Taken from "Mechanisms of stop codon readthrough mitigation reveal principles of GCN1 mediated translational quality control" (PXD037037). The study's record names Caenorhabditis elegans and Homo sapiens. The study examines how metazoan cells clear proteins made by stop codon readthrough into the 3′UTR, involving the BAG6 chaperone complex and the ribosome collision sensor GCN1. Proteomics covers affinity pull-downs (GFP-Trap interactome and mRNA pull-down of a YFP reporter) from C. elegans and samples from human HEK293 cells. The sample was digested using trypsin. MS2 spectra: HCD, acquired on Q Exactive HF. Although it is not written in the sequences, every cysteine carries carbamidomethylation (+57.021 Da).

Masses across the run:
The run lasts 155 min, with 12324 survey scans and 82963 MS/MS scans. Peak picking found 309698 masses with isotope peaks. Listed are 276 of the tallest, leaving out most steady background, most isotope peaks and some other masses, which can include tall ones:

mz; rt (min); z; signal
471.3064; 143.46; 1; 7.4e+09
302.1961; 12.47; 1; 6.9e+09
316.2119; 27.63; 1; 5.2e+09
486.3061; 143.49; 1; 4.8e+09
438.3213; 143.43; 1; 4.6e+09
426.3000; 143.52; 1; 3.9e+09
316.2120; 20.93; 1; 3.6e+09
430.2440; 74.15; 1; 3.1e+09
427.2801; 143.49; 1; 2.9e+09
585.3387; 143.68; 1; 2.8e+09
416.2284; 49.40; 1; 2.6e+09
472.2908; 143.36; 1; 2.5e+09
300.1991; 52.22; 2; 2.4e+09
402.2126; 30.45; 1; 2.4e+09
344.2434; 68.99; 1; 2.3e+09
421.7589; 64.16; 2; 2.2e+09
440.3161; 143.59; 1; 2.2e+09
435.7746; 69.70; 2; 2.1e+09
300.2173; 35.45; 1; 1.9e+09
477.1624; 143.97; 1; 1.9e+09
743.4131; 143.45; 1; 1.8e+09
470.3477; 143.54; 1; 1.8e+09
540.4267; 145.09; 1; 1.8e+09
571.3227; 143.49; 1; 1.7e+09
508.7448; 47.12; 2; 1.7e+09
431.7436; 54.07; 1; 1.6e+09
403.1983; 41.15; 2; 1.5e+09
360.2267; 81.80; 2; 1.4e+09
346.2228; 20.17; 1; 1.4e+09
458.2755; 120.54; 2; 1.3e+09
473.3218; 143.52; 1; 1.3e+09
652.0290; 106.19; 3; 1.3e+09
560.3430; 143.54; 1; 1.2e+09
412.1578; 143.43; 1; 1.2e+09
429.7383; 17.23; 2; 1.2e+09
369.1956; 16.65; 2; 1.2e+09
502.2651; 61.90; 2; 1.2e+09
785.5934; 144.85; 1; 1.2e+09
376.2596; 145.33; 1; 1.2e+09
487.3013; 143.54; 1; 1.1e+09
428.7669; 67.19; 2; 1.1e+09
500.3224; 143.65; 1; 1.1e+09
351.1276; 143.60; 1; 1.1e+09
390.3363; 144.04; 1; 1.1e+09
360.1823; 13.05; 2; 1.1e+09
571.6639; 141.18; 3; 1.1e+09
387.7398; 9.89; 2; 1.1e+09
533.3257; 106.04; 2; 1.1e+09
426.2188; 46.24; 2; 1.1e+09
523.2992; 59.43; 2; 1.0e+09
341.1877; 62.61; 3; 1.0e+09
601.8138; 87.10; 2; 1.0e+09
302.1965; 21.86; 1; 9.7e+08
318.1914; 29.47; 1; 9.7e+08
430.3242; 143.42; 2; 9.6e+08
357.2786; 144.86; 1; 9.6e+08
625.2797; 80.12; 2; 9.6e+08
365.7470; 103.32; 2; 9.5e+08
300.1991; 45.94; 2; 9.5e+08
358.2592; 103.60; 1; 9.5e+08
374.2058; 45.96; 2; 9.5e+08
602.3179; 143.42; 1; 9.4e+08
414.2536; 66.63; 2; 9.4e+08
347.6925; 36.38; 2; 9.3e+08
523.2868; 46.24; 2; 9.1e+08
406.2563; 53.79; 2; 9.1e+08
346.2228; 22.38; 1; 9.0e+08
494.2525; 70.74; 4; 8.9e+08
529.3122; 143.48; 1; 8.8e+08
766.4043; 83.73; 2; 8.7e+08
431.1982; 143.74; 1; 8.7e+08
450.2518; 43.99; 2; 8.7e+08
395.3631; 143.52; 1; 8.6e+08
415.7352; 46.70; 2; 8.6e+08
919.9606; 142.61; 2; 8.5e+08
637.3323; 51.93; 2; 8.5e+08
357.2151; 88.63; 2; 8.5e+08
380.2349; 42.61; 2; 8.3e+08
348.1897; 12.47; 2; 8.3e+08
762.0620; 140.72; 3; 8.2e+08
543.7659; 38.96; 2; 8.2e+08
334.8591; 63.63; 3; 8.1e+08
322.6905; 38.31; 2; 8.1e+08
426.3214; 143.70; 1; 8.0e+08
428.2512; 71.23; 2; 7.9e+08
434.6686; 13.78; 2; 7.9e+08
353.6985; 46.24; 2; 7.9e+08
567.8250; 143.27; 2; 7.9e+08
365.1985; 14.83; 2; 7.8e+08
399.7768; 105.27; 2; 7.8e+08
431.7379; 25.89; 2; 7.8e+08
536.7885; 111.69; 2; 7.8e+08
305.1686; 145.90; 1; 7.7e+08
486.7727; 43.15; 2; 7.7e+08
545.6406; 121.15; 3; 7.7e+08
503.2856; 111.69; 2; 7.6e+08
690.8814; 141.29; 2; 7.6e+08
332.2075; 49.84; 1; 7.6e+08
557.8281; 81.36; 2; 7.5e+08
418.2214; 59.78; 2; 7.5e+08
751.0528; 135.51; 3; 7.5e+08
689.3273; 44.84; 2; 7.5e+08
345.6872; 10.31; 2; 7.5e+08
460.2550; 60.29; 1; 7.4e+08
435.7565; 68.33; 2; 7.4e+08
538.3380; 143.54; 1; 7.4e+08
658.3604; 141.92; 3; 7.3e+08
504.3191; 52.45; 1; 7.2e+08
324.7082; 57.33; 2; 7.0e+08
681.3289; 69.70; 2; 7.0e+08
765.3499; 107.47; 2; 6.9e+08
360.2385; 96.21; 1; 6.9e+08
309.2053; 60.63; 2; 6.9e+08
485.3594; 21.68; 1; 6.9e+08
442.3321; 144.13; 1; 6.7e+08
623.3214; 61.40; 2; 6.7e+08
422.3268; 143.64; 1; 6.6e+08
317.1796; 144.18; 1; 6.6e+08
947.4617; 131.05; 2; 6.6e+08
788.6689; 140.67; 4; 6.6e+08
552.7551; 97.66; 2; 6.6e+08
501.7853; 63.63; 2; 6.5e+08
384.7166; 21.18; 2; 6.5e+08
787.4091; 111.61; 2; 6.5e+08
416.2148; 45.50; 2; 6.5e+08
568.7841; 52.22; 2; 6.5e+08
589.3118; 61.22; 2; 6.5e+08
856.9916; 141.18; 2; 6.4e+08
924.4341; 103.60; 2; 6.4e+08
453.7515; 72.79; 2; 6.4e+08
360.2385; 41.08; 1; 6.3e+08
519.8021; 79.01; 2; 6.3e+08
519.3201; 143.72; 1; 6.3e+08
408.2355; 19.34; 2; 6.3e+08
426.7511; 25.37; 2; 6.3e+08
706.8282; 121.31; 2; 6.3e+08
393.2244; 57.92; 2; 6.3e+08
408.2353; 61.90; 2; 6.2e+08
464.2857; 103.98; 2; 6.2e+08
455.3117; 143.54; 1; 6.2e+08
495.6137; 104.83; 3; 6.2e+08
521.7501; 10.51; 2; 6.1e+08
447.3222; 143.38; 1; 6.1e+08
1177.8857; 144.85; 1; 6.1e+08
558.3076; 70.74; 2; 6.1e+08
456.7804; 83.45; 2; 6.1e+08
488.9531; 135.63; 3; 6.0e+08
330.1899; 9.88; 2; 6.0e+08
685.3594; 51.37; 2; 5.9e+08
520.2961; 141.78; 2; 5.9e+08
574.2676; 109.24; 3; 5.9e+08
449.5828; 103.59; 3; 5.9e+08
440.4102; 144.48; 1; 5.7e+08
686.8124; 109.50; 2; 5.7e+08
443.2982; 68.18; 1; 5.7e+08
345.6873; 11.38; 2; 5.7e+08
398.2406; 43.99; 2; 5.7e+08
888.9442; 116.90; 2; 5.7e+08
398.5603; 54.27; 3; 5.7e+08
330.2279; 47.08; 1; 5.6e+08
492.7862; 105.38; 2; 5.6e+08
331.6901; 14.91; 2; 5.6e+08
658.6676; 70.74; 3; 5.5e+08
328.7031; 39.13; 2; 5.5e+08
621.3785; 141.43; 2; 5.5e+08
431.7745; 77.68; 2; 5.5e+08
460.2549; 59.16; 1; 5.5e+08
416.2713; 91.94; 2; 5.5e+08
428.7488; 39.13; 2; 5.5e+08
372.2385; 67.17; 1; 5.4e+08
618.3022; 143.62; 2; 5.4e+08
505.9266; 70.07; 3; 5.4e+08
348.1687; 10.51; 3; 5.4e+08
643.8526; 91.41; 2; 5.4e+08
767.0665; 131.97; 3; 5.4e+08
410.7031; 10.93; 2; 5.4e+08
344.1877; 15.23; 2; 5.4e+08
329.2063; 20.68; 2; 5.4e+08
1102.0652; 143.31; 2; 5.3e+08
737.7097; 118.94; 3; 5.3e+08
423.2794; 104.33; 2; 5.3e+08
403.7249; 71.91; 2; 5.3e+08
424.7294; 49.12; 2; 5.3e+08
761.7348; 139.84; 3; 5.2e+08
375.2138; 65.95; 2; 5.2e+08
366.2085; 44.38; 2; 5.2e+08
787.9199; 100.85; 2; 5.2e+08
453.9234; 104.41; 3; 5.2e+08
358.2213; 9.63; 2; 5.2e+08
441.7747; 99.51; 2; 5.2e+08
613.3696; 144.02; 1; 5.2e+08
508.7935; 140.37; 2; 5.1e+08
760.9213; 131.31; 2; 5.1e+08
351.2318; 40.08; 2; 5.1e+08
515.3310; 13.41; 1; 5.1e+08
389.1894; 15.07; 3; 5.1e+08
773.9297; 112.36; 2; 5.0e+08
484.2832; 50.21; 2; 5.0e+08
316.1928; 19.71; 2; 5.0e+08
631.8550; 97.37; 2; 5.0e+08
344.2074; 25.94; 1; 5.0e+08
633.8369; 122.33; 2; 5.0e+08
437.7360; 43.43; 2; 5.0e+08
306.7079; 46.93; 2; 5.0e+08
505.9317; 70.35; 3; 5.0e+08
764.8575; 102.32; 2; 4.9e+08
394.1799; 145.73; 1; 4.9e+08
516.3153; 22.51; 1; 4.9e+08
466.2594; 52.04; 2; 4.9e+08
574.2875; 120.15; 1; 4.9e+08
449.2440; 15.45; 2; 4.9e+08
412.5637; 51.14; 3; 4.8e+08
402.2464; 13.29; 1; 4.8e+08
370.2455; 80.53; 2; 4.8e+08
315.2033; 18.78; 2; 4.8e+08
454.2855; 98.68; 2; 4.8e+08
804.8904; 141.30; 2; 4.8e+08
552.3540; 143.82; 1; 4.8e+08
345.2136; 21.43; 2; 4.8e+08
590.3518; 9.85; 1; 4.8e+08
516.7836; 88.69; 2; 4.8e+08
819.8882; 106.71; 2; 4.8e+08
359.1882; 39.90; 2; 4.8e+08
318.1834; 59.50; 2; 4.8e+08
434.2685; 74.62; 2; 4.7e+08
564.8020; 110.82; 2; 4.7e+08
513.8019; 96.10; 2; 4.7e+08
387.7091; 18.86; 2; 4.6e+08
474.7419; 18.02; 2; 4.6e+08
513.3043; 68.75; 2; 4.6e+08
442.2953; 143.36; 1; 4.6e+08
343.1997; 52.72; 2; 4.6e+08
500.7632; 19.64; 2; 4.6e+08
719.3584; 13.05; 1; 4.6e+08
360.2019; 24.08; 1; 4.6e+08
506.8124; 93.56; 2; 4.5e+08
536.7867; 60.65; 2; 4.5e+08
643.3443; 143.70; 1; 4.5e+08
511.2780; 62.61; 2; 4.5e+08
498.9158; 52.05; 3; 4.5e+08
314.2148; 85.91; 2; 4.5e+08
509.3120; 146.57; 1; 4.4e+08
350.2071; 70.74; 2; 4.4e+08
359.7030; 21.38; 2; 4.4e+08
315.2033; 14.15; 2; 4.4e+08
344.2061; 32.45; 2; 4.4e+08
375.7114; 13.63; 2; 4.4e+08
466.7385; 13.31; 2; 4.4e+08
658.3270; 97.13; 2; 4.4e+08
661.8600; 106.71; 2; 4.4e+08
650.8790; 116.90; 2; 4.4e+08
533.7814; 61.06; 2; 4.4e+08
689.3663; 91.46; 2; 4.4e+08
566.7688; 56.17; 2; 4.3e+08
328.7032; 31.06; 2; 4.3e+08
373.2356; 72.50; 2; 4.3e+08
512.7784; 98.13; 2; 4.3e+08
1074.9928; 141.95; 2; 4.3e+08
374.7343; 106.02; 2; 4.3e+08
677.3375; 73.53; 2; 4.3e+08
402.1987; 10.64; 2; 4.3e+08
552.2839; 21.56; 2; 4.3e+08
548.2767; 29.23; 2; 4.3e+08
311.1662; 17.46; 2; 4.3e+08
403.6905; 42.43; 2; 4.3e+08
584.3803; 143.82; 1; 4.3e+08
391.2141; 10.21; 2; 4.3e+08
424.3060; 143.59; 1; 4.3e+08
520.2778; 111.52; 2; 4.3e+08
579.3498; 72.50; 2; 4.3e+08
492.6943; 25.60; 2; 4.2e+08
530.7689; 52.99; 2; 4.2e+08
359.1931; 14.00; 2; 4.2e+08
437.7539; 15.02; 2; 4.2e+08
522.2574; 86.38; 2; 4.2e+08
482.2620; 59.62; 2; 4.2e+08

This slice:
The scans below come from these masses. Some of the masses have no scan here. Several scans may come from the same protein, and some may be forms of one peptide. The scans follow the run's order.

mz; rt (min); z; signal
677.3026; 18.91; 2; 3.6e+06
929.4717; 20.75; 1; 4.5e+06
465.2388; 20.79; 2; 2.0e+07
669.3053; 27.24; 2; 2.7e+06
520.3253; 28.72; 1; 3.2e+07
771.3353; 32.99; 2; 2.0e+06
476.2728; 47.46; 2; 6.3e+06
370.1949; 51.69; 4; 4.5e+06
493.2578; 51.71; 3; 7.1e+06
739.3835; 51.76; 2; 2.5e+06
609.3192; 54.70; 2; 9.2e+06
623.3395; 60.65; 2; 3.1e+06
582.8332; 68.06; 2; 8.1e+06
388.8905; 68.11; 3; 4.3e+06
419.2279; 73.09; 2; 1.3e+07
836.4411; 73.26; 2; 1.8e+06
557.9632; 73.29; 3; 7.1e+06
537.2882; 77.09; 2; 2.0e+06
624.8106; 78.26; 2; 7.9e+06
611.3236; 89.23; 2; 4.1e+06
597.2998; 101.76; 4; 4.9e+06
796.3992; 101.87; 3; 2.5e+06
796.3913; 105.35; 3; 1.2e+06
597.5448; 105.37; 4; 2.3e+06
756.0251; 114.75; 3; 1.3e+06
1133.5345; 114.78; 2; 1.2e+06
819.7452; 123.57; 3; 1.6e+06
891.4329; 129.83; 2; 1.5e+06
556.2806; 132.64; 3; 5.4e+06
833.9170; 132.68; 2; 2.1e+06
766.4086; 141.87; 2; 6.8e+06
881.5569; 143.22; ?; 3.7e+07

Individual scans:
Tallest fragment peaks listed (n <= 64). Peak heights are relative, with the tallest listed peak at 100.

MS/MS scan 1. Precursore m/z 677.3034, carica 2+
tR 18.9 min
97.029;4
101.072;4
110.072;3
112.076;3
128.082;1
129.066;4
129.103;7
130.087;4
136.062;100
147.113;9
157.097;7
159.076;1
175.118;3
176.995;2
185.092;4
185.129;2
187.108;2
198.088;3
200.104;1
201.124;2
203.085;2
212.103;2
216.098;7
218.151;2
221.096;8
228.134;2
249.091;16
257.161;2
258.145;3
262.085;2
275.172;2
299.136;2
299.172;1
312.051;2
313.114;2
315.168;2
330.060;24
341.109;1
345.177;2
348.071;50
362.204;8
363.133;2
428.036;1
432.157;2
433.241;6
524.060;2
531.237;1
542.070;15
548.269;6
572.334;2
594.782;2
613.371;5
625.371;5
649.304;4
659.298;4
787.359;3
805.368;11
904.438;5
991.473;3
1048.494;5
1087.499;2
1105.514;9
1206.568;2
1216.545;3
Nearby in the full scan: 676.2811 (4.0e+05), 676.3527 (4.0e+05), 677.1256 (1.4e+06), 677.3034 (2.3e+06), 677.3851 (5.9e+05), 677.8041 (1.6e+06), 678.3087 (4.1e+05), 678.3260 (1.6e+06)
Assignments: 147.113 (y1 +K); 275.172 (y2 +Q); 362.204 (y3 +S); 433.241 (y4 +A); 548.269 (y5 +D); 805.368 (y7 +EQ); 904.438 (y8 +V); 991.473 (y9 +S); 1048.494 (y10 +G); 1105.514 (y11 +G); 1206.568 (y12 +T); 249.091 (b2 +M(ox)T); 363.133 (b4 +GG); 129.103 (y1-H2O); 130.087 (y1-NH3); 257.161 (y2-H2O); 258.145 (y2-NH3); 345.177 (y3-NH3); 531.237 (y5-NH3); 659.298 (y6-NH3); 787.359 (y7-H2O); 1087.499 (y11-H2O); 594.782 (y12-H2O^2); 185.092 (b2-CH4SO); 299.136 (b4-CH4SO); 432.157 (b5-H2O); 221.096 (a2); 198.088 (int TGG-H2O); 216.098 (int TGG); 101.072 (Q immonium)
Best match: M(ox)TGGSVEQDASQK
Conf.: 0.99
Alternatives: none in contention
Source protein: Cystatin cpi-2 (cpi-2, G5ECM9)

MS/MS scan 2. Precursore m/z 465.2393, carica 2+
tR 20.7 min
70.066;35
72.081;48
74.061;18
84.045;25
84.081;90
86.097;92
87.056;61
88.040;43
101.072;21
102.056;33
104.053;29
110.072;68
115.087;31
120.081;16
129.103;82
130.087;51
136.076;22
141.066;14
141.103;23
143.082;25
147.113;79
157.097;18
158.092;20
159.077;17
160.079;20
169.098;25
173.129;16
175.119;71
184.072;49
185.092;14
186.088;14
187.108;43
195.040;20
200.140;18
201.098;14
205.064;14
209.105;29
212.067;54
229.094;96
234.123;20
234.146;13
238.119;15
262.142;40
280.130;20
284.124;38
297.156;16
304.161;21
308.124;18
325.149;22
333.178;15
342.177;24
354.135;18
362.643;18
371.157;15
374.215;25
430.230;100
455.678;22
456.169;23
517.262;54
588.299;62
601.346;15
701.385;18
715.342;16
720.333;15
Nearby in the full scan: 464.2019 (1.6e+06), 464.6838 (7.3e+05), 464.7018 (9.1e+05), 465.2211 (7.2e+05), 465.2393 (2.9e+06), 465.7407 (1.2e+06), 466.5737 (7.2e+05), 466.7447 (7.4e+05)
Assignments: 147.113 (y1 +K); 262.142 (y2 +D); 333.178 (y3 +A); 430.230 (y4 +P); 517.262 (y5 +S); 588.299 (y6 +A); 701.385 (y7 +L); 229.094 (b2 +NN); 342.177 (b3 +L); 129.103 (y1-H2O); 130.087 (y1-NH3); 212.067 (b2-NH3); 325.149 (b3-NH3); 87.056 (a1); 201.098 (a2); 284.124 (int PAD); 371.157 (int SPAD); 70.066 (P immonium); 84.081 (K-NH3 immonium); 86.097 (L/I immonium); 88.040 (D immonium)
Best match: NNLASPADK
Conf.: 0.99
Alternatives: none in contention
Source protein: Neprilysin (nep-22, Q22763)

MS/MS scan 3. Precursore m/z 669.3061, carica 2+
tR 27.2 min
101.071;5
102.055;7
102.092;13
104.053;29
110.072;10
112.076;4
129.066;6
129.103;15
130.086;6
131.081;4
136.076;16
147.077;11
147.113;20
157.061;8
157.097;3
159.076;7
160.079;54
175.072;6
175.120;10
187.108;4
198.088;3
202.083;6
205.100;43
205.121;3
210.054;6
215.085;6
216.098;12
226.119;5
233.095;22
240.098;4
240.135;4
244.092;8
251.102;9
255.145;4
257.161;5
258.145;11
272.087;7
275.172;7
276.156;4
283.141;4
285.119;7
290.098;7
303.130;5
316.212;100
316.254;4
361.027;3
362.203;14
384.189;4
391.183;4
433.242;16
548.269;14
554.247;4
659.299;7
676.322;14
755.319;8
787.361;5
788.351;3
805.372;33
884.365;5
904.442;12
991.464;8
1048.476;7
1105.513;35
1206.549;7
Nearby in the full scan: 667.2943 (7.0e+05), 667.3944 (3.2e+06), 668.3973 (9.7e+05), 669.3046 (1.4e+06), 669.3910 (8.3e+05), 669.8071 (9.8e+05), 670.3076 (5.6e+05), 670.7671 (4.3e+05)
Compared with scan 1, the neutral mass is about 15.99 Da lighter. Recurring here: that scan's y4, y5, y7, y8, y9, y10, y11 and y12. Moved by the same mass: scan 1's b2 to 233.095.
Assignments: 147.113 (y1 +K); 275.172 (y2 +Q); 362.203 (y3 +S); 433.242 (y4 +A); 548.269 (y5 +D); 676.322 (y6 +Q); 805.372 (y7 +E); 904.442 (y8 +V); 991.464 (y9 +S); 1048.476 (y10 +G); 1105.513 (y11 +G); 1206.549 (y12 +T); 233.095 (b2 +MT); 129.103 (y1-H2O); 130.086 (y1-NH3); 257.161 (y2-H2O); 258.145 (y2-NH3); 659.299 (y6-NH3); 787.361 (y7-H2O); 788.351 (y7-NH3); 215.085 (b2-H2O); 205.100 (a2); 131.081 (int TG-CO); 159.076 (int TG); 187.108 (int SV); 198.088 (int SQ-H2O); 202.083 (int GGS); 216.098 (int SQ); 244.092 (int QD); 303.130 (int TGGS); 101.071 (Q immonium); 102.055 (E immonium); 104.053 (M immonium)
Best match: MTGGSVEQDASQK
Conf.: 0.99
Alternatives: none in contention
Source protein: Cystatin cpi-2 (cpi-2, G5ECM9)

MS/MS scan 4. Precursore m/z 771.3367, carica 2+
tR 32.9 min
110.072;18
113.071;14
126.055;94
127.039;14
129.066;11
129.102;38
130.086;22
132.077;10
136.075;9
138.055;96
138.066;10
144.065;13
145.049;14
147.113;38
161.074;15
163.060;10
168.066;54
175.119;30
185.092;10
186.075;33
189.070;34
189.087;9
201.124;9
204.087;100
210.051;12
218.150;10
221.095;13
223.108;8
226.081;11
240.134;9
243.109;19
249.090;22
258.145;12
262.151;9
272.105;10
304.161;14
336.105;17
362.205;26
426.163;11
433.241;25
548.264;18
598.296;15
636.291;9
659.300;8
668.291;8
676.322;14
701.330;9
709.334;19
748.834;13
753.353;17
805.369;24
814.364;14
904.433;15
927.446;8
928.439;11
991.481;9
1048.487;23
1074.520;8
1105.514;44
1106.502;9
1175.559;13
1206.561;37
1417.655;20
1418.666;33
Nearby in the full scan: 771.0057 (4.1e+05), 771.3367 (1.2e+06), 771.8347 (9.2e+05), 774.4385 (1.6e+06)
Against scan 1, this peptide measures about 188.07 Da heavier. The peaks in common include that scan's y3, y4, y5, y7, y8, y10, y11 and y12.
Assignments: 147.113 (y1 +K); 362.205 (y3 +SQ); 433.241 (y4 +A); 548.264 (y5 +D); 676.322 (y6 +Q); 805.369 (y7 +E); 904.433 (y8 +V); 1048.487 (y10 +GS); 1105.514 (y11 +G); 1206.561 (y12 +T); 189.070 (b2 +GM); 336.105 (b3 +M(ox)); 129.102 (y1-H2O); 130.086 (y1-NH3); 258.145 (y2-NH3); 659.300 (y6-NH3); 668.291 (y13-H2O^2); 272.105 (b3-CH4SO); 161.074 (a2)
Best match: GMM(ox)TGGSVEQDASQK
Conf.: 0.98
Alternatives: none in contention
Source protein: Cystatin cpi-2 (cpi-2, G5ECM9)

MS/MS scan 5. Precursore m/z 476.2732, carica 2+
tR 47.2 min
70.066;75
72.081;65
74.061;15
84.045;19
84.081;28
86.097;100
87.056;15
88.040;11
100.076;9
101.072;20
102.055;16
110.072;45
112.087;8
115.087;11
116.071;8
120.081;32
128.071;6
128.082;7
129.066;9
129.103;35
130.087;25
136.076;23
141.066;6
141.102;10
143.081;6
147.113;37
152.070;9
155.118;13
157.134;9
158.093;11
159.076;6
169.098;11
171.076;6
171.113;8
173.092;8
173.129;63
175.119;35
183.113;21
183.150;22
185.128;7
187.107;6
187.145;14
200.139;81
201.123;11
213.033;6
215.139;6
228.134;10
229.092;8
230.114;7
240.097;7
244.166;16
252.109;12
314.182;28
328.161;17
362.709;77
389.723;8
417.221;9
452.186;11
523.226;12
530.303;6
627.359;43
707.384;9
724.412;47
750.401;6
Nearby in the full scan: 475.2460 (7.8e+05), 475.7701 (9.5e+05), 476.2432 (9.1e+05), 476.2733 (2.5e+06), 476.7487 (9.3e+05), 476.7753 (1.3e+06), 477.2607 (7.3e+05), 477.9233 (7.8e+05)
Assignments: 175.119 (y1 +R); 417.221 (y3 +QN); 530.303 (y4 +I); 627.359 (y5 +P); 314.182 (y5^2); 724.412 (y6 +P); 362.709 (y6^2); 228.134 (b2 +NL); 158.093 (y1-NH3); 707.384 (y6-NH3); 87.056 (a1); 200.139 (a2); 70.066 (P immonium); 84.045 (Q-NH3 immonium); 86.097 (L/I immonium); 101.072 (Q immonium); 112.087 (R-NH3 immonium)
Best match: NLPPIQNR
Conf.: 0.98
Alternatives: none in contention
Source protein: Prolyl 4-hydroxylase subunit alpha-1 (dpy-18, Q10576)

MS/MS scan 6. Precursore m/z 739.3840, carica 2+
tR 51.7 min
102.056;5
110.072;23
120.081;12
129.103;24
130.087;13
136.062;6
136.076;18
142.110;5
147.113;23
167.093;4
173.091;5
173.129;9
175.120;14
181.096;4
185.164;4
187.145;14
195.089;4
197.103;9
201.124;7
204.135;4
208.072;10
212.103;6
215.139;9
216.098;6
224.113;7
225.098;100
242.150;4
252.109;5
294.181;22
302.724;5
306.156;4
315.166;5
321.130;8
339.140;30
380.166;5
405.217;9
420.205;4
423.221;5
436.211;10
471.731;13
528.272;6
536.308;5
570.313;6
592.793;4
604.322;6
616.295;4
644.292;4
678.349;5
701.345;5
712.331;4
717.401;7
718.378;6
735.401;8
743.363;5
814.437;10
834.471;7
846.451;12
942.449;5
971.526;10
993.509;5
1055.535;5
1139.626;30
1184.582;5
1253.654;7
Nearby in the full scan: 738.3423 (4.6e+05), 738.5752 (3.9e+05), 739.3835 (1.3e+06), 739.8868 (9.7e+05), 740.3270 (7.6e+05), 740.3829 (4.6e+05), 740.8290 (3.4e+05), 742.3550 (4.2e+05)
Assignments: 147.113 (y1 +K); 294.181 (y2 +F); 423.221 (y3 +E); 536.308 (y4 +L); 735.401 (y6 +QA); 834.471 (y7 +V); 971.526 (y8 +H); 1139.626 (y10 +PA); 570.313 (y10^2); 1253.654 (y11 +N); 225.098 (b2 +SH); 339.140 (b3 +N); 644.292 (b6 +PAH); 743.363 (b7 +V); 436.211 (b8^2 +Q); 942.449 (b9 +A); 471.731 (b9^2); 1055.535 (b10 +L); 528.272 (b10^2); 1184.582 (b11 +E); 592.793 (b11^2); 129.103 (y1-H2O); 130.087 (y1-NH3); 405.217 (y3-H2O); 717.401 (y6-H2O); 718.378 (y6-NH3); 321.130 (b3-H2O); 197.103 (a2); 616.295 (a6); 212.103 (int NP); 224.113 (int HN-CO); 252.109 (int HN); 306.156 (int PAH); 604.322 (int PAHVQA); 102.056 (E immonium); 110.072 (H immonium); 120.081 (F immonium)
Best match: SHNPAHVQALEFK
Conf.: 0.99
Alternatives: none in contention
Source protein: Calponin-homology (CH) domain-containing protein (cpt-2, G5ECS9)

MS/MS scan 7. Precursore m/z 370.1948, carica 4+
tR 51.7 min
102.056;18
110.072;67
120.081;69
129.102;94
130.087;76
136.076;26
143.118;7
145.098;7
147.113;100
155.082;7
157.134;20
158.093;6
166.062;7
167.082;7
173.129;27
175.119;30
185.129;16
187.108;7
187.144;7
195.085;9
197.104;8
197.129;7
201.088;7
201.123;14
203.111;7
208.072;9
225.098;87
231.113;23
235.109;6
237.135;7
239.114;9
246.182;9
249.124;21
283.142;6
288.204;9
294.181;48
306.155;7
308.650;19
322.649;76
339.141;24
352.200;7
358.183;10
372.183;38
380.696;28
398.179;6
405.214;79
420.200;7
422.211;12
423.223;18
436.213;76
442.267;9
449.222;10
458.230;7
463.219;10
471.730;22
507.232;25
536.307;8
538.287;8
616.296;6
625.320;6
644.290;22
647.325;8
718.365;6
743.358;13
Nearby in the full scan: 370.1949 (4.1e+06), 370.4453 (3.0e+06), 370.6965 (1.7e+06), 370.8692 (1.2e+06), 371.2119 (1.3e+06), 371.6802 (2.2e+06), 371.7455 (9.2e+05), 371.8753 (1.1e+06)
The same neutral mass as scan 6, at another charge and at about the same time. Shared peaks include scan 6's b6, b7, b8^2, b9^2, y1, y2, y3 and y4.
Assignments: 147.113 (y1 +K); 294.181 (y2 +F); 423.223 (y3 +E); 536.307 (y4 +L); 225.098 (b2 +SH); 339.141 (b3 +N); 507.232 (b5 +PA); 644.290 (b6 +H); 322.649 (b6^2); 743.358 (b7 +V); 372.183 (b7^2); 436.213 (b8^2 +Q); 471.730 (b9^2 +A); 129.102 (y1-H2O); 130.087 (y1-NH3); 405.214 (y3-H2O); 203.111 (y3-H2O^2); 463.219 (b9-NH3^2); 197.104 (a2); 616.296 (a6); 157.134 (int AL-CO); 185.129 (int AL); 237.135 (int HV); 283.142 (int NPA); 306.155 (int PAH); 420.200 (int HNPA); 102.056 (E immonium); 110.072 (H immonium); 120.081 (F immonium)
Best match: SHNPAHVQALEFK
Conf.: 0.99
Alternatives: none in contention
Source protein: Calponin-homology (CH) domain-containing protein (cpt-2, G5ECS9)

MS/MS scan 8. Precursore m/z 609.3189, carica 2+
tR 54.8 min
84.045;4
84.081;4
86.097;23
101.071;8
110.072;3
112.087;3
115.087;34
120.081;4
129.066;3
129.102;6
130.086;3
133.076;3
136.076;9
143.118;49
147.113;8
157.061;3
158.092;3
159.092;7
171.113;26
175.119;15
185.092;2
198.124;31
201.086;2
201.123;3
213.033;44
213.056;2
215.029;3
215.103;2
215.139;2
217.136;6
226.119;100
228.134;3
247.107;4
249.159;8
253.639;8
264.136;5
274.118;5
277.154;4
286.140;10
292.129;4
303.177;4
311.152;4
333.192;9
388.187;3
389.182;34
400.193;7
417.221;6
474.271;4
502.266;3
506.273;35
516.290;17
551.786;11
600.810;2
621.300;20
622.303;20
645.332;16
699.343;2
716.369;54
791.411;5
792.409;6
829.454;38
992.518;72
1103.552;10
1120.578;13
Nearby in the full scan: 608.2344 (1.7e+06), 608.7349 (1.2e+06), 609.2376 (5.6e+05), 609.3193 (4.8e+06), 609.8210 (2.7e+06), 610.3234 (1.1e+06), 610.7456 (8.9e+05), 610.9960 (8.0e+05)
Assignments: 175.119 (y1 +R); 303.177 (y2 +Q); 417.221 (y3 +N); 516.290 (y4 +V); 645.332 (y5 +E); 716.369 (y6 +A); 829.454 (y7 +I); 992.518 (y8 +Y); 1120.578 (y9 +Q); 226.119 (b2 +PQ); 389.182 (b3 +Y); 502.266 (b4 +I); 158.092 (y1-NH3); 400.193 (y3-NH3); 699.343 (y6-NH3); 1103.552 (y9-NH3); 551.786 (y9-H2O^2); 198.124 (a2); 474.271 (a4); 600.810 (parent-NH3^2); 201.086 (int AE); 249.159 (int YI-CO); 264.136 (int QY-CO); 277.154 (int YI); 292.129 (int QY); 84.045 (E-H2O immonium); 86.097 (L/I immonium); 101.071 (Q immonium); 112.087 (R-NH3 immonium); 136.076 (Y immonium)
Best match: PQYIAEVNQR
Conf.: 0.99
Alternatives: none in contention
Source protein: Neprilysin (nep-22, Q22763)

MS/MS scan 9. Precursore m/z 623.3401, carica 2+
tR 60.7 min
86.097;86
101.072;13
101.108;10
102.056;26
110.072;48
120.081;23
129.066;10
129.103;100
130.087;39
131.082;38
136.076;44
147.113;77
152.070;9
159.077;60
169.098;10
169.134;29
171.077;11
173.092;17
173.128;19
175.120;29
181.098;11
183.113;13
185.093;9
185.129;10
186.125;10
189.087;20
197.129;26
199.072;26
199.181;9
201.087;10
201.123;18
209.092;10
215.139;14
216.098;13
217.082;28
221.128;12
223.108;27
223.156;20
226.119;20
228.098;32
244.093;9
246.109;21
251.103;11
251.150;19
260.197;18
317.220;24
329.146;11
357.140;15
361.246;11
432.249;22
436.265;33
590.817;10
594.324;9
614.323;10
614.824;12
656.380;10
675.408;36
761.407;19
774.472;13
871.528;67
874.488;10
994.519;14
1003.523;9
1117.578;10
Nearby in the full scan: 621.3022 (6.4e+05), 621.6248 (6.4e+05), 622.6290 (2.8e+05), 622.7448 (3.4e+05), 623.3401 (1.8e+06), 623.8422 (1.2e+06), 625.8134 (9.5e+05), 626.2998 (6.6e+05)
Assignments: 147.113 (y1 +K); 260.197 (y2 +L); 317.220 (y3 +G); 432.249 (y4 +N(deam)); 761.407 (y7 +SIE); 874.488 (y8 +I); 1003.523 (y9 +E); 1117.578 (y10 +N); 129.103 (y1-H2O); 130.087 (y1-NH3); 226.119 (b2-NH3); 101.108 (a1); 614.824 (parent-NH3^2); 86.097 (L/I immonium); 102.056 (E immonium)
Best match: KNEISIEN(deam)GLK
Conf.: 0.99
Alternatives: none in contention
Source protein: Prolyl 4-hydroxylase subunit alpha-1 (dpy-18, Q10576)

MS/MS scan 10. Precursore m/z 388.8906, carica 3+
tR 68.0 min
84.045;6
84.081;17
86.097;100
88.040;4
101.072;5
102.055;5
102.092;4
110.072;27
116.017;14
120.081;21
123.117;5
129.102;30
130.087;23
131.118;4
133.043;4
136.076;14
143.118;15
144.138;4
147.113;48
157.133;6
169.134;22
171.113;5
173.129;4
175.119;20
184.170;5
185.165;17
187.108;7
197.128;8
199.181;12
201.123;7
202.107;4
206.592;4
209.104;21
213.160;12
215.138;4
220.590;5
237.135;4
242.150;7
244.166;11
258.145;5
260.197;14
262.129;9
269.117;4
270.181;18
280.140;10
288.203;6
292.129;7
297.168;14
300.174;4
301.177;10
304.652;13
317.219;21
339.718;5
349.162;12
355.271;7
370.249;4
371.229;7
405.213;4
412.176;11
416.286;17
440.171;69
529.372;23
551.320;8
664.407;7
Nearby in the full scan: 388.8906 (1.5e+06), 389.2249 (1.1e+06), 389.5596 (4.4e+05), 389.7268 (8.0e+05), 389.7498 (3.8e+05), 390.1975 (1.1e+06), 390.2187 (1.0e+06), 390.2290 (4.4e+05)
Assignments: 147.113 (y1 +K); 260.197 (y2 +I); 317.219 (y3 +G); 416.286 (y4 +V); 529.372 (y5 +L); 209.104 (b2 +HA); 280.140 (b3 +A); 440.171 (b4 +C); 220.590 (b4^2); 269.117 (b5^2 +P); 129.102 (y1-H2O); 130.087 (y1-NH3); 262.129 (b3-H2O); 412.176 (a4); 143.118 (int GI-CO); 169.134 (int PV-CO); 171.113 (int GI); 185.165 (int VL-CO); 197.128 (int PV); 213.160 (int VL); 270.181 (int LVG); 84.081 (K-NH3 immonium); 86.097 (L/I immonium); 110.072 (H immonium); 133.043 (C(cam) immonium)
Best match: HAACPVLVGIK
Conf.: 0.99
Alternatives: none in contention
Source protein: Prolyl 4-hydroxylase subunit alpha-1 (dpy-18, Q10576)

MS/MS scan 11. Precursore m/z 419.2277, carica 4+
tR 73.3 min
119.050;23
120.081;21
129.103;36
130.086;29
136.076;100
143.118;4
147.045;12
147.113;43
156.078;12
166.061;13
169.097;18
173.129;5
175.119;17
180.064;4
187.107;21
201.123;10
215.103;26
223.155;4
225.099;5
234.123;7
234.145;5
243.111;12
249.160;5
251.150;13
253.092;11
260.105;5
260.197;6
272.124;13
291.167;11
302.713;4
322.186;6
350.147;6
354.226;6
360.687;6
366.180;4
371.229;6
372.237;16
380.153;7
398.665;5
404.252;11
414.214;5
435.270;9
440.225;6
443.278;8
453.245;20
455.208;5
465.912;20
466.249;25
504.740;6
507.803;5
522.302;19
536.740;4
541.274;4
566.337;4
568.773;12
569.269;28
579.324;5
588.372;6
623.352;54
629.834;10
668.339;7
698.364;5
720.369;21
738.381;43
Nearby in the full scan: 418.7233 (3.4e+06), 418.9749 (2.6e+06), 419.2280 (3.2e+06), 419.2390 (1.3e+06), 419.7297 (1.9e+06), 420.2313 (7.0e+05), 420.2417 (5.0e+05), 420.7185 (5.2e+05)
Assignments: 147.113 (y1 +K); 260.197 (y2 +L); 443.278 (y7^2); 507.803 (y8^2 +E); 629.834 (y10^2 +DE); 698.364 (y11^2 +H); 465.912 (y11^3); 414.214 (b3 +YIH); 536.740 (b8^2); 129.103 (y1-H2O); 130.086 (y1-NH3); 371.229 (y3-NH3); 249.160 (a2); 366.180 (int IHD); 136.076 (Y immonium); 466.249 (y11^3+i)
Best match: YIHDEEERLVQLK via the M+2 peak
Conf.: 0.99
Alternatives: none in contention
Source protein: Prolyl 4-hydroxylase subunit alpha-1 (dpy-18, Q10576)

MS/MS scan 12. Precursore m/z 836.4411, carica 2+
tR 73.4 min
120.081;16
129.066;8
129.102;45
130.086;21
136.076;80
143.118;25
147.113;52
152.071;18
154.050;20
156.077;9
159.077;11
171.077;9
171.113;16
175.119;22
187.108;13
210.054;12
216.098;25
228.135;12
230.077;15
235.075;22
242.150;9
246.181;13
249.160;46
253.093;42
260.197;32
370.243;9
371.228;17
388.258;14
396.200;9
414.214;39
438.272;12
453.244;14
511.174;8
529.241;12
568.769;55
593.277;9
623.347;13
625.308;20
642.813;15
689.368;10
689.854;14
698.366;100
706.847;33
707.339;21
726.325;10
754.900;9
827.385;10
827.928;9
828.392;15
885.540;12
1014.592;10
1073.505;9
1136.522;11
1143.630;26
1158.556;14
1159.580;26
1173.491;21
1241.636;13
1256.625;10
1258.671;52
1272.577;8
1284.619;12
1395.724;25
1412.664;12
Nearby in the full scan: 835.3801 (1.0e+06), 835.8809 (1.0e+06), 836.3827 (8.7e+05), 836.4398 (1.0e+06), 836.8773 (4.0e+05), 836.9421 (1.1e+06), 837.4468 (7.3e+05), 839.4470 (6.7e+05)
Assignments: 147.113 (y1 +K); 260.197 (y2 +L); 388.258 (y3 +Q); 885.540 (y7); 1014.592 (y8 +E); 1143.630 (y9 +E); 1258.671 (y10 +D); 1395.724 (y11 +H); 698.366 (y11^2); 754.900 (y12^2 +I); 414.214 (b3 +YIH); 529.241 (b4 +D); 593.277 (b9^2); 1284.619 (b10 +V); 642.813 (b10^2); 1412.664 (b11 +Q); 706.847 (b11^2); 129.102 (y1-H2O); 130.086 (y1-NH3); 371.228 (y3-NH3); 370.243 (y6-NH3^2); 1241.636 (y10-NH3); 689.368 (y11-H2O^2); 689.854 (y11-NH3^2); 396.200 (b3-H2O); 249.160 (a2); 1256.625 (a10); 827.928 (parent-NH3^2); 228.135 (int VQ); 242.150 (int QL); 253.093 (int HD); 136.076 (Y immonium)
Best match: YIHDEEERLVQLK
Conf.: 0.99
Alternatives: none in contention
Source protein: Prolyl 4-hydroxylase subunit alpha-1 (dpy-18, Q10576)

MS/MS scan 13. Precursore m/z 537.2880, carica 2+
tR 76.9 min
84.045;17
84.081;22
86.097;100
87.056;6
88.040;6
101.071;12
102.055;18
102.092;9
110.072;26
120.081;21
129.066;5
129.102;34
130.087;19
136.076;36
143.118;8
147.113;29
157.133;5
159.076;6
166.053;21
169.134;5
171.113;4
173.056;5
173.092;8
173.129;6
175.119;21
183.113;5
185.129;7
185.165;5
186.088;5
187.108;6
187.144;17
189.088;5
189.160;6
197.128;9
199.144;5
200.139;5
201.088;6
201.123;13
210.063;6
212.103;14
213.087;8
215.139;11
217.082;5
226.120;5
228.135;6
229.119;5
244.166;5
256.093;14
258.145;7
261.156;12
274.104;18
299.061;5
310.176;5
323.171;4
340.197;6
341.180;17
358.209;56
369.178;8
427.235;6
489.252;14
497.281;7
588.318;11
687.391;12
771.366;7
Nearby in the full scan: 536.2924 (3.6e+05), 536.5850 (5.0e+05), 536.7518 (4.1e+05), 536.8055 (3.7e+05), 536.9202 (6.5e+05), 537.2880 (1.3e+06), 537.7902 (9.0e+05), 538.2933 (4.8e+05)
Assignments: 147.113 (y1 +K); 261.156 (y2 +N); 358.209 (y3 +P); 489.252 (y4 +M); 588.318 (y5 +V); 687.391 (y6 +V); 173.056 (b2 +GD); 274.104 (b3 +T); 129.102 (y1-H2O); 130.087 (y1-NH3); 340.197 (y3-H2O); 341.180 (y3-NH3); 256.093 (b3-H2O); 369.178 (b4-H2O); 427.235 (int VVMP); 84.081 (K-NH3 immonium); 86.097 (L/I immonium); 87.056 (N immonium); 88.040 (D immonium)
Best match: GDTLVVMPNK
Conf.: 0.99
Alternatives: none in contention
Source protein: Tr-type G domain-containing protein (erfa-3, O45622)

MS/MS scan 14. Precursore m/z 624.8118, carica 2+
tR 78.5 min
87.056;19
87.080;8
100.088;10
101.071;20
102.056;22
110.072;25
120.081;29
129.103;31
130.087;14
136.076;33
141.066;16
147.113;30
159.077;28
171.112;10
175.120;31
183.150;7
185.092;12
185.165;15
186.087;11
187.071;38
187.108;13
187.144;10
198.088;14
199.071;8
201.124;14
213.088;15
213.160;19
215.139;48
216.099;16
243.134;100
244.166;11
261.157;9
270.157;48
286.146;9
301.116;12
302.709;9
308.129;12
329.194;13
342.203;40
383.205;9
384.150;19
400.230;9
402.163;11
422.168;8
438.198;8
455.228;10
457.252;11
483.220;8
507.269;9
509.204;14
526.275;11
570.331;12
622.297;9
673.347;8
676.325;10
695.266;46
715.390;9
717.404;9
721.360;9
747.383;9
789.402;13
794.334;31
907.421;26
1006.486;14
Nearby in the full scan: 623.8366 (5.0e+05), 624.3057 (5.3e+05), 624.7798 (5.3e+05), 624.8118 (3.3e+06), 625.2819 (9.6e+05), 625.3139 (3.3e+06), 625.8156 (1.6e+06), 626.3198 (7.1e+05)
Assignments: 147.113 (y1 +K); 422.168 (y3 +N(deam)C); 509.204 (y4 +S); 695.266 (y6 +GE); 794.334 (y7 +V); 907.421 (y8 +L); 1006.486 (y9 +V); 243.134 (b2 +LE); 342.203 (b3 +V); 129.103 (y1-H2O); 130.087 (y1-NH3); 215.139 (a2); 102.056 (E immonium)
Best match: LEVLVGESN(deam)CK
Conf.: 0.98
Alternatives: none in contention
Source protein: Cystatin cpi-2 (cpi-2, G5ECM9)

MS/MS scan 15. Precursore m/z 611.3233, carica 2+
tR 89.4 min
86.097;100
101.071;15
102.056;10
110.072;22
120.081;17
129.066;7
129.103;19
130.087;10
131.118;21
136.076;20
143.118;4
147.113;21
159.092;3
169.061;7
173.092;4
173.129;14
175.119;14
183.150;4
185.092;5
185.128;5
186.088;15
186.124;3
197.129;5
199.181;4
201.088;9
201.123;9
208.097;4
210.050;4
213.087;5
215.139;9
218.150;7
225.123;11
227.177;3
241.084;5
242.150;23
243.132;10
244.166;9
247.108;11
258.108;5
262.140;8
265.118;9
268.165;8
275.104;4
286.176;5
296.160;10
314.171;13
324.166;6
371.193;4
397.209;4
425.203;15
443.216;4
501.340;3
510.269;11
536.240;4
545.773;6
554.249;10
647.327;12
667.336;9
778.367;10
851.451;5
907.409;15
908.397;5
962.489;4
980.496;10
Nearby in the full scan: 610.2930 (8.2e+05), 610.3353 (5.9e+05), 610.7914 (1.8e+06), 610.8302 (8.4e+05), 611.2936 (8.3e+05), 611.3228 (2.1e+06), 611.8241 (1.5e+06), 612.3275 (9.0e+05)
Assignments: 147.113 (y1 +K); 262.140 (y2 +D); 425.203 (y3 +Y); 554.249 (y4 +E); 667.336 (y5 +L); 851.451 (y7 +AL); 980.496 (y8 +E); 242.150 (b2 +LQ); 371.193 (b3 +E); 129.103 (y1-H2O); 130.087 (y1-NH3); 536.240 (y4-H2O); 962.489 (y8-H2O); 545.773 (y9-H2O^2); 225.123 (b2-NH3); 296.160 (int EAL-H2O); 314.171 (int EAL); 86.097 (L/I immonium); 101.071 (Q immonium); 102.056 (E immonium); 136.076 (Y immonium)
Best match: LQEALLEYDK
Conf.: 0.99
Alternatives: none in contention
Source protein: Calponin-homology (CH) domain-containing protein (cpt-2, G5ECS9)

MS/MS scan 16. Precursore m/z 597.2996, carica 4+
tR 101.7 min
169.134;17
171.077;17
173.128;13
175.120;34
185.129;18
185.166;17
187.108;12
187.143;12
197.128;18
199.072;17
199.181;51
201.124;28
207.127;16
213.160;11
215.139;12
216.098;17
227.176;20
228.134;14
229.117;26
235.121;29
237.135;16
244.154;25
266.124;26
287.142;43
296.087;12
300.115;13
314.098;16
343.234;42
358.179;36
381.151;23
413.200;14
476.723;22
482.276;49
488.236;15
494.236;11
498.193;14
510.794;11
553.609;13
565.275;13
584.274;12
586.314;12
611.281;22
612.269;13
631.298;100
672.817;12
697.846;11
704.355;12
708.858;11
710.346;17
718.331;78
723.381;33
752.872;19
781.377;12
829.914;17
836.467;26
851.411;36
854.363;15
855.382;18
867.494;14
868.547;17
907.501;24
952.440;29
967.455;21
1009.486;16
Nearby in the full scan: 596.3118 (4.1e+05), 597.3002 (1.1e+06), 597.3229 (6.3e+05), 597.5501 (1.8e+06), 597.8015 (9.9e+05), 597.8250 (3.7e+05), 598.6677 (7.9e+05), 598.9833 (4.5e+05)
Assignments: 175.120 (y1 +R); 631.298 (y5); 718.331 (y6 +S); 855.382 (y7 +H); 952.440 (y8 +P); 476.723 (y8^2); 584.274 (y10^2 +TN); 829.914 (y14^2); 553.609 (y14^3); 216.098 (b2 +QS); 752.872 (y13-NH3^2); 199.072 (b2-NH3); 314.098 (b3-NH3); 498.193 (b5-H2O); 611.281 (b6-H2O); 612.269 (b6-NH3); 710.346 (b7-H2O); 488.236 (b9-H2O^2); 708.858 (b13-H2O^2)
Best match: QSDANLVHQLLTNPHSPAQCR
Conf.: 0.90
Alternatives: none in contention
Source protein: Neprilysin (nep-22, Q22763)

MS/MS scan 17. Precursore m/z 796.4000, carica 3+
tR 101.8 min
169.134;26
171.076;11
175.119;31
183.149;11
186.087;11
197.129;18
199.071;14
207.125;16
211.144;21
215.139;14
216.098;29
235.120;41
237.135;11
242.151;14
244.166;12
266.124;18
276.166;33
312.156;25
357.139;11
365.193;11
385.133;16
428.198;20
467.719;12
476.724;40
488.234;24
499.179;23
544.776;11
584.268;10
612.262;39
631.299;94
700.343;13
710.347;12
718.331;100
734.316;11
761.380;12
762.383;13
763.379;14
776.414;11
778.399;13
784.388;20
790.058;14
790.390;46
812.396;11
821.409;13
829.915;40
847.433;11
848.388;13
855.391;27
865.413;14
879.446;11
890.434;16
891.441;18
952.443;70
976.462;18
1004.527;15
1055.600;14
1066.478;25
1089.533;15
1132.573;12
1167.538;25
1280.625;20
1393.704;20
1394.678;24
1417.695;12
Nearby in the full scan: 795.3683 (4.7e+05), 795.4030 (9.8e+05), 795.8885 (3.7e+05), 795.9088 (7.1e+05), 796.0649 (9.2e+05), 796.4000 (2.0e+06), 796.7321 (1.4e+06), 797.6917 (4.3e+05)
Assignments: 175.119 (y1 +R); 631.299 (y5); 718.331 (y6 +S); 855.391 (y7 +H); 428.198 (y7^2); 952.443 (y8 +P); 476.724 (y8^2); 1066.478 (y9 +N); 1167.538 (y10 +T); 584.268 (y10^2); 1280.625 (y11 +L); 1393.704 (y12 +L); 761.380 (y13^2 +Q); 829.915 (y14^2 +H); 879.446 (y15^2 +V); 216.098 (b2 +QS); 865.413 (b8); 467.719 (y8-H2O^2); 821.409 (y14-NH3^2); 199.071 (b2-NH3); 385.133 (b4-NH3); 499.179 (b5-NH3); 612.262 (b6-NH3); 710.347 (b7-H2O); 848.388 (b8-NH3); 488.234 (b9-H2O^2); 1089.533 (b10-NH3); 544.776 (b10-H2O^2); 1417.695 (b13-NH3); 790.058 (parent-H2O^3); 790.390 (parent-NH3^3); 186.087 (int AN); 197.129 (int LT-H2O); 207.125 (int PH-CO); 215.139 (int LT); 235.120 (int PH); 237.135 (int VH); 242.151 (int QL); 266.124 (int HQ); 365.193 (int VHQ)
Best match: QSDANLVHQLLTNPHSPAQCR via the M+1 peak
Conf.: 0.99
Alternatives: none in contention
Source protein: Neprilysin (nep-22, Q22763)

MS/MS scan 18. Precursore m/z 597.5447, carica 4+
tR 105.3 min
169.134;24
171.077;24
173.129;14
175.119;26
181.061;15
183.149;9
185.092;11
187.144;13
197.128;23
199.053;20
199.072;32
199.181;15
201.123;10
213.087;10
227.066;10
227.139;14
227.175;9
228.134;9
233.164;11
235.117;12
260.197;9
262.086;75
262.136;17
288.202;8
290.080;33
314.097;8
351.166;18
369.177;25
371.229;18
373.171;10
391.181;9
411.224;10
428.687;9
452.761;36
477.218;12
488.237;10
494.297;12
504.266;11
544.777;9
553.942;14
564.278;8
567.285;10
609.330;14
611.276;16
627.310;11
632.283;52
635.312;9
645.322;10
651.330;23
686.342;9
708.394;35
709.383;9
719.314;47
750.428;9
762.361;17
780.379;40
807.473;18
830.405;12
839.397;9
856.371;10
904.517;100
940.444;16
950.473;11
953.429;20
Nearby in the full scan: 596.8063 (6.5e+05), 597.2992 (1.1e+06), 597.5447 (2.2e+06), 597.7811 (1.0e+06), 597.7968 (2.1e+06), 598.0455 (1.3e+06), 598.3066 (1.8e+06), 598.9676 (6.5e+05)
Relative to scan 16, this peptide measures about 0.98 Da heavier. Recurring here: scan 16's y1. Shifted by that mass, divided by the ion's charge: scan 16's y5 to 632.283, y6 to 719.314, y7 to 856.371, y8 to 953.429, y8^2 to 477.218.
Assignments: 175.119 (y1 +R); 632.283 (y5); 719.314 (y6 +S); 856.371 (y7 +H); 428.687 (y7^2); 953.429 (y8 +P); 477.218 (y8^2); 830.405 (y14^2); 553.942 (y14^3); 686.342 (y18^3); 199.072 (b2-NH3); 314.097 (b3-NH3); 611.276 (b6-H2O); 488.237 (b9-H2O^2); 544.777 (b10-H2O^2)
Best match: QSDANLVHQLLTNPHSPAQ(deam)CR
Conf.: 0.85
Alternatives: none in contention
Source protein: Neprilysin (nep-22, Q22763)

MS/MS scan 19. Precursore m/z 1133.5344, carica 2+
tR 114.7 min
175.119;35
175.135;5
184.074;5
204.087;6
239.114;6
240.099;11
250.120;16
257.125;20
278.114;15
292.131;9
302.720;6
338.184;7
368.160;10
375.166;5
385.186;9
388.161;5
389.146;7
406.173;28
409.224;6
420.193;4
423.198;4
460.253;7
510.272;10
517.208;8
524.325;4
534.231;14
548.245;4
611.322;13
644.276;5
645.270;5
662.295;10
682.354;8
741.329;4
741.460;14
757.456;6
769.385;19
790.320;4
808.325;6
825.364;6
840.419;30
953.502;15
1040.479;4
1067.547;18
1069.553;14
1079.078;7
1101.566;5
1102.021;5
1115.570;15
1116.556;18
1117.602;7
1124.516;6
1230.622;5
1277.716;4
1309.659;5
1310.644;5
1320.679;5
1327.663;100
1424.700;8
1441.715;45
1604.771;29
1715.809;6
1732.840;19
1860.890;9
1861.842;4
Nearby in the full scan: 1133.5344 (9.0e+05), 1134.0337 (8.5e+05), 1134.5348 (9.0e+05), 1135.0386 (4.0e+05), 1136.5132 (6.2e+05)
Assignments: 175.119 (y1 +R); 338.184 (y2 +Y); 409.224 (y3 +A); 510.272 (y4 +T); 611.322 (y5 +T); 682.354 (y6 +A); 769.385 (y7 +S); 840.419 (y8 +A); 953.502 (y9 +I); 1067.547 (y10 +N); 1230.622 (y11 +Y); 1327.663 (y12 +P); 1441.715 (y13 +N); 1604.771 (y14 +Y); 1732.840 (y15 +Q); 1860.890 (y16 +Q); 278.114 (b2 +NY); 406.173 (b3 +Q); 534.231 (b4 +Q); 662.295 (b5 +Q); 825.364 (b6 +Y); 1309.659 (y12-H2O); 1310.644 (y12-NH3); 1424.700 (y13-NH3); 1715.809 (y15-NH3); 388.161 (b3-H2O); 389.146 (b3-NH3); 517.208 (b4-NH3); 644.276 (b5-H2O); 645.270 (b5-NH3); 808.325 (b6-NH3); 250.120 (a2); 1124.516 (parent-H2O^2); 257.125 (int QQ); 292.131 (int YQ); 375.166 (int YNP); 385.186 (int QQQ); 548.245 (int YQQQ)
Best match: NYQQQYNPYNIASATTAYR
Conf.: 0.99
Alternatives: none in contention
Source protein: Neprilysin (nep-22, Q22763)

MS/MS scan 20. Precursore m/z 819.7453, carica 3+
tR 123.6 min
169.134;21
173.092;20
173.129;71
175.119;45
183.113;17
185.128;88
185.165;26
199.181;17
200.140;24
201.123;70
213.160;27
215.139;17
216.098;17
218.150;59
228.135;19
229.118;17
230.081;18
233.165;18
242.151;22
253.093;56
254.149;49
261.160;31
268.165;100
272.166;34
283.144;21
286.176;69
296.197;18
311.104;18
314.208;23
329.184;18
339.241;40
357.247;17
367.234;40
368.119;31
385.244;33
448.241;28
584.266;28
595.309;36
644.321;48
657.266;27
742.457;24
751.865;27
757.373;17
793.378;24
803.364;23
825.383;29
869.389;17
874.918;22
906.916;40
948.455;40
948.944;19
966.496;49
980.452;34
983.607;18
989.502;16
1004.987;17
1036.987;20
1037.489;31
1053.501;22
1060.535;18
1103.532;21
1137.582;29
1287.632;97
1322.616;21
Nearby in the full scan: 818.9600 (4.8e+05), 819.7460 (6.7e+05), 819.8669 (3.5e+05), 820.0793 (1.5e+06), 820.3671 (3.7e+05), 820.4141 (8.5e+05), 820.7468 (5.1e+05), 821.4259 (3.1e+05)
Assignments: 218.150 (y2 +AK); 448.241 (y4 +TE); 595.309 (y5 +F); 966.496 (y10); 1287.632 (y13 +PSH); 644.321 (y13^2); 751.865 (y15^2 +SQ); 825.383 (y16^2 +M(ox)); 906.916 (y17^2 +Y); 980.452 (y18^2 +F); 1036.987 (y19^2 +L); 185.128 (b2 +IA); 286.176 (b3 +T); 385.244 (b4 +V); 200.140 (y2-H2O); 201.123 (y2-NH3); 329.184 (y3-H2O); 874.918 (y17-CH4SO^2); 948.455 (y18-CH4SO^2); 1004.987 (y19-CH4SO^2); 268.165 (b3-H2O); 367.234 (b4-H2O); 357.247 (a4); 173.092 (int AT); 185.165 (int VL-CO); 213.160 (int VL); 216.098 (int SQ); 233.165 (int LF-CO); 261.160 (int LF); 296.197 (int TVL-H2O); 311.104 (int YM(ox)); 314.208 (int TVL); 1037.489 (y19^2+i)
Best match: IATVLFYM(ox)SQPSHGGGTVFTEAK
Conf.: 0.99
Alternatives: none in contention
Source protein: Prolyl 4-hydroxylase subunit alpha-1 (dpy-18, Q10576)

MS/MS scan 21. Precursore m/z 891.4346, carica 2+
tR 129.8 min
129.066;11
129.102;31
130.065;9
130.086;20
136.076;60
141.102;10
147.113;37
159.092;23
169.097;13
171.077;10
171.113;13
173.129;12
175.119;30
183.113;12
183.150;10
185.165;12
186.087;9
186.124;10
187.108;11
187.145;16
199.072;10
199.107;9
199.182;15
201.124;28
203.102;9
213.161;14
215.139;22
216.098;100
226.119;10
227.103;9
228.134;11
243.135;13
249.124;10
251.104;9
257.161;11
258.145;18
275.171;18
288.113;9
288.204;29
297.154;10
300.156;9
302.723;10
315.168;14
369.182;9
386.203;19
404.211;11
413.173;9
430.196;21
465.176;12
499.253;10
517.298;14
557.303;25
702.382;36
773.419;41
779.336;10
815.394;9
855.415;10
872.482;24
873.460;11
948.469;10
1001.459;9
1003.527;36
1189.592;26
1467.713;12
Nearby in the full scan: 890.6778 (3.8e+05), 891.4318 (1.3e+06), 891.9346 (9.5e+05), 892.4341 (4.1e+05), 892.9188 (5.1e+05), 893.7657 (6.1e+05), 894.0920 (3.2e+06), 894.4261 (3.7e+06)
Assignments: 147.113 (y1 +K); 275.171 (y2 +Q); 404.211 (y3 +E); 517.298 (y4 +I); 702.382 (y6 +GQ); 773.419 (y7 +A); 872.482 (y8 +V); 1003.527 (y9 +M); 1189.592 (y10 +W); 1467.713 (y12 +DY); 216.098 (b2 +TN); 315.168 (b3 +V); 430.196 (b4 +D); 779.336 (b6 +YW); 129.102 (y1-H2O); 130.086 (y1-NH3); 257.161 (y2-H2O); 258.145 (y2-NH3); 386.203 (y3-H2O); 199.072 (b2-NH3); 297.154 (b3-H2O); 413.173 (b4-NH3); 129.066 (int AG); 171.113 (int VA); 186.087 (int GQ); 215.139 (int IE-CO); 228.134 (int VAG); 243.135 (int IE); 465.176 (int DYW); 499.253 (int QIEQ); 136.076 (Y immonium); 159.092 (W immonium)
Best match: TNVDYWMVAGQIEQK
Conf.: 0.99
Alternatives: none in contention
Source protein: Neprilysin (nep-22, Q22763)

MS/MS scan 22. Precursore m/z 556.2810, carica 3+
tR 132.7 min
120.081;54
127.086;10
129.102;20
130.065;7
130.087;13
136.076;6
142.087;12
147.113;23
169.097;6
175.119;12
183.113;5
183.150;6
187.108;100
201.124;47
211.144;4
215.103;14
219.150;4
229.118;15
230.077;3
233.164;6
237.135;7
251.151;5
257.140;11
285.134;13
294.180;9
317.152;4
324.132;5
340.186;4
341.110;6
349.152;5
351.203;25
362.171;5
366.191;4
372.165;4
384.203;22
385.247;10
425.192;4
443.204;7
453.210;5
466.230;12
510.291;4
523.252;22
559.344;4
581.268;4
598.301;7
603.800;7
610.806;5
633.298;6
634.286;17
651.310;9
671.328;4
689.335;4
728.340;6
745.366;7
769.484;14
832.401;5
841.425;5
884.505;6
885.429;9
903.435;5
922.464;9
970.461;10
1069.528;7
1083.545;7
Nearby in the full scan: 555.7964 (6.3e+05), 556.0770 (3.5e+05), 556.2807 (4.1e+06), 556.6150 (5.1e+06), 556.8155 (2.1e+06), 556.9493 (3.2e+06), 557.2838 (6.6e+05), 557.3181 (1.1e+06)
Assignments: 175.119 (y1 +R); 453.210 (y3 +YD); 581.268 (y4 +Q); 728.340 (y5 +F); 841.425 (y6 +L); 970.461 (y7 +E); 1083.545 (y8 +L); 610.806 (y9^2 +H); 340.186 (b6-H2O^2); 233.164 (a2); 120.081 (F immonium); 136.076 (Y immonium)
Best match: IFADHLELFQYDR
Conf.: 0.99
Alternatives: none in contention
Source protein: Uncharacterized protein F19C6.5 (F19C6.5, Q09308)

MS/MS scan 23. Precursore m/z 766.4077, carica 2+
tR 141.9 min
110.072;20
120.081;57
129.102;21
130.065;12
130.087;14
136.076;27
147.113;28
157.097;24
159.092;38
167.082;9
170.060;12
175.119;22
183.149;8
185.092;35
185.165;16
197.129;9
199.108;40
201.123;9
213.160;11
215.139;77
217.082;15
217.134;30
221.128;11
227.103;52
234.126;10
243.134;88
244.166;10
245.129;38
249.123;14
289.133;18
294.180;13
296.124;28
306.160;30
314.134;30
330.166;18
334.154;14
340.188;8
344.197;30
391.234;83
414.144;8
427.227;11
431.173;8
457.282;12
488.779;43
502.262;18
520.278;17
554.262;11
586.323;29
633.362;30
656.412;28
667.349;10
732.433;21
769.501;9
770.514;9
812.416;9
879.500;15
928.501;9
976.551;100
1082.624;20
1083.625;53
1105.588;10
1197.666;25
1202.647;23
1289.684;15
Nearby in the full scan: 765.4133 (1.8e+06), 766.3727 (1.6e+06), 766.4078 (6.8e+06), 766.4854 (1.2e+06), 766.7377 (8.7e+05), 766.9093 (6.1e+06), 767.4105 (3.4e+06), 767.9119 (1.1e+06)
Assignments: 147.113 (y1 +K); 294.180 (y2 +F); 391.234 (y3 +P); 520.278 (y4 +E); 633.362 (y5 +L); 732.433 (y6 +V); 879.500 (y7 +F); 976.551 (y8 +P); 488.779 (y8^2); 1105.588 (y9 +E); 1202.647 (y10 +P); 1289.684 (y11 +S); 243.134 (b2 +LE); 330.166 (b3 +S); 129.102 (y1-H2O); 130.087 (y1-NH3); 502.262 (y4-H2O); 215.139 (a2); 157.097 (int SP-CO); 167.082 (int SP-H2O); 185.092 (int SP); 185.165 (int VL-CO); 199.108 (int PE-CO); 213.160 (int VL); 217.082 (int ES); 217.134 (int PF-CO); 227.103 (int PE); 245.129 (int PF); 296.124 (int ESP-H2O); 314.134 (int ESP); 340.188 (int LEP); 344.197 (int PFV); 457.282 (int PFVL); 586.323 (int PFVLE); 120.081 (F immonium)
Best match: LESPEPFVLEPFK
Conf.: 0.99
Alternatives: none in contention
Source protein: Tr-type G domain-containing protein (erfa-3, O45622)

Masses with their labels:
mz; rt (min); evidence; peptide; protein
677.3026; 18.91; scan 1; M(ox)TGGSVEQDASQK; cpi-2
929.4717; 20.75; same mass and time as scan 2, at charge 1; NNLASPADK; nep-22
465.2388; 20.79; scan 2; NNLASPADK; nep-22
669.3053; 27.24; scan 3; MTGGSVEQDASQK; cpi-2
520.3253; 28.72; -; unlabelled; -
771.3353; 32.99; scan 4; GMM(ox)TGGSVEQDASQK; cpi-2
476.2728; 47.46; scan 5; NLPPIQNR; dpy-18
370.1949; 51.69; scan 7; SHNPAHVQALEFK; cpt-2
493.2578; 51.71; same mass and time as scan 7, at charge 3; SHNPAHVQALEFK; cpt-2
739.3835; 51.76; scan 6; SHNPAHVQALEFK; cpt-2
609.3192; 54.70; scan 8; PQYIAEVNQR; nep-22
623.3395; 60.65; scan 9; KNEISIEN(deam)GLK; dpy-18
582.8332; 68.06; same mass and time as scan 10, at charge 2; HAACPVLVGIK; dpy-18
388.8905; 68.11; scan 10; HAACPVLVGIK; dpy-18
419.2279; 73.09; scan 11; YIHDEEERLVQLK via the M+2 peak; dpy-18
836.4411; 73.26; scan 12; YIHDEEERLVQLK; dpy-18
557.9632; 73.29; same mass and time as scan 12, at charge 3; YIHDEEERLVQLK; dpy-18
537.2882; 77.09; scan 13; GDTLVVMPNK; erfa-3
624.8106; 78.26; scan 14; LEVLVGESN(deam)CK; cpi-2
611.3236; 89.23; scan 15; LQEALLEYDK; cpt-2
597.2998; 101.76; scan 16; QSDANLVHQLLTNPHSPAQCR; nep-22
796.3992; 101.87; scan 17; QSDANLVHQLLTNPHSPAQCR via the M+1 peak; nep-22
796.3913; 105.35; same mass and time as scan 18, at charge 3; QSDANLVHQLLTNPHSPAQ(deam)CR; nep-22
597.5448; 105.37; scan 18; QSDANLVHQLLTNPHSPAQ(deam)CR; nep-22
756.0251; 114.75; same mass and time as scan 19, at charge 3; NYQQQYNPYNIASATTAYR; nep-22
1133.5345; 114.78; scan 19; NYQQQYNPYNIASATTAYR; nep-22
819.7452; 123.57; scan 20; IATVLFYM(ox)SQPSHGGGTVFTEAK; dpy-18
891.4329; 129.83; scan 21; TNVDYWMVAGQIEQK; nep-22
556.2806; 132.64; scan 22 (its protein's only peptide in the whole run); IFADHLELFQYDR; F19C6.5 (rests on one peptide)
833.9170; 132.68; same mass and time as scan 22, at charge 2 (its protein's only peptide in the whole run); IFADHLELFQYDR; F19C6.5 (rests on one peptide)
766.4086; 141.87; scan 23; LESPEPFVLEPFK; erfa-3
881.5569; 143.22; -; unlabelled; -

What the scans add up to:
- Scans 1, 3, 4 and 14: 3 peptides of Cystatin cpi-2 (cpi-2, G5ECM9). These scans cover residues 20-34 and 79-89 of its 143 residues.
- Scans 2, 8, 16, 17, 18, 19 and 21: 5 peptides of Neprilysin (nep-22, Q22763). These scans cover residues 155-163, 187-201, 241-250, 300-318 and 741-761 of its 798 residues.
- Scans 5, 9, 10, 11, 12 and 20: 5 peptides of Prolyl 4-hydroxylase subunit alpha-1 (dpy-18, Q10576). These scans cover residues 42-54, 63-73, 264-271, 443-465 and 493-503 of its 559 residues.
- Scans 6, 7 and 15: 2 peptides of Calponin-homology (CH) domain-containing protein (cpt-2, G5ECS9). These scans cover residues 88-97 and 400-412 of its 646 residues.
- Scans 13 and 23: 2 peptides of Tr-type G domain-containing protein (erfa-3, O45622). These scans cover residues 367-376 and 493-505 of its 532 residues.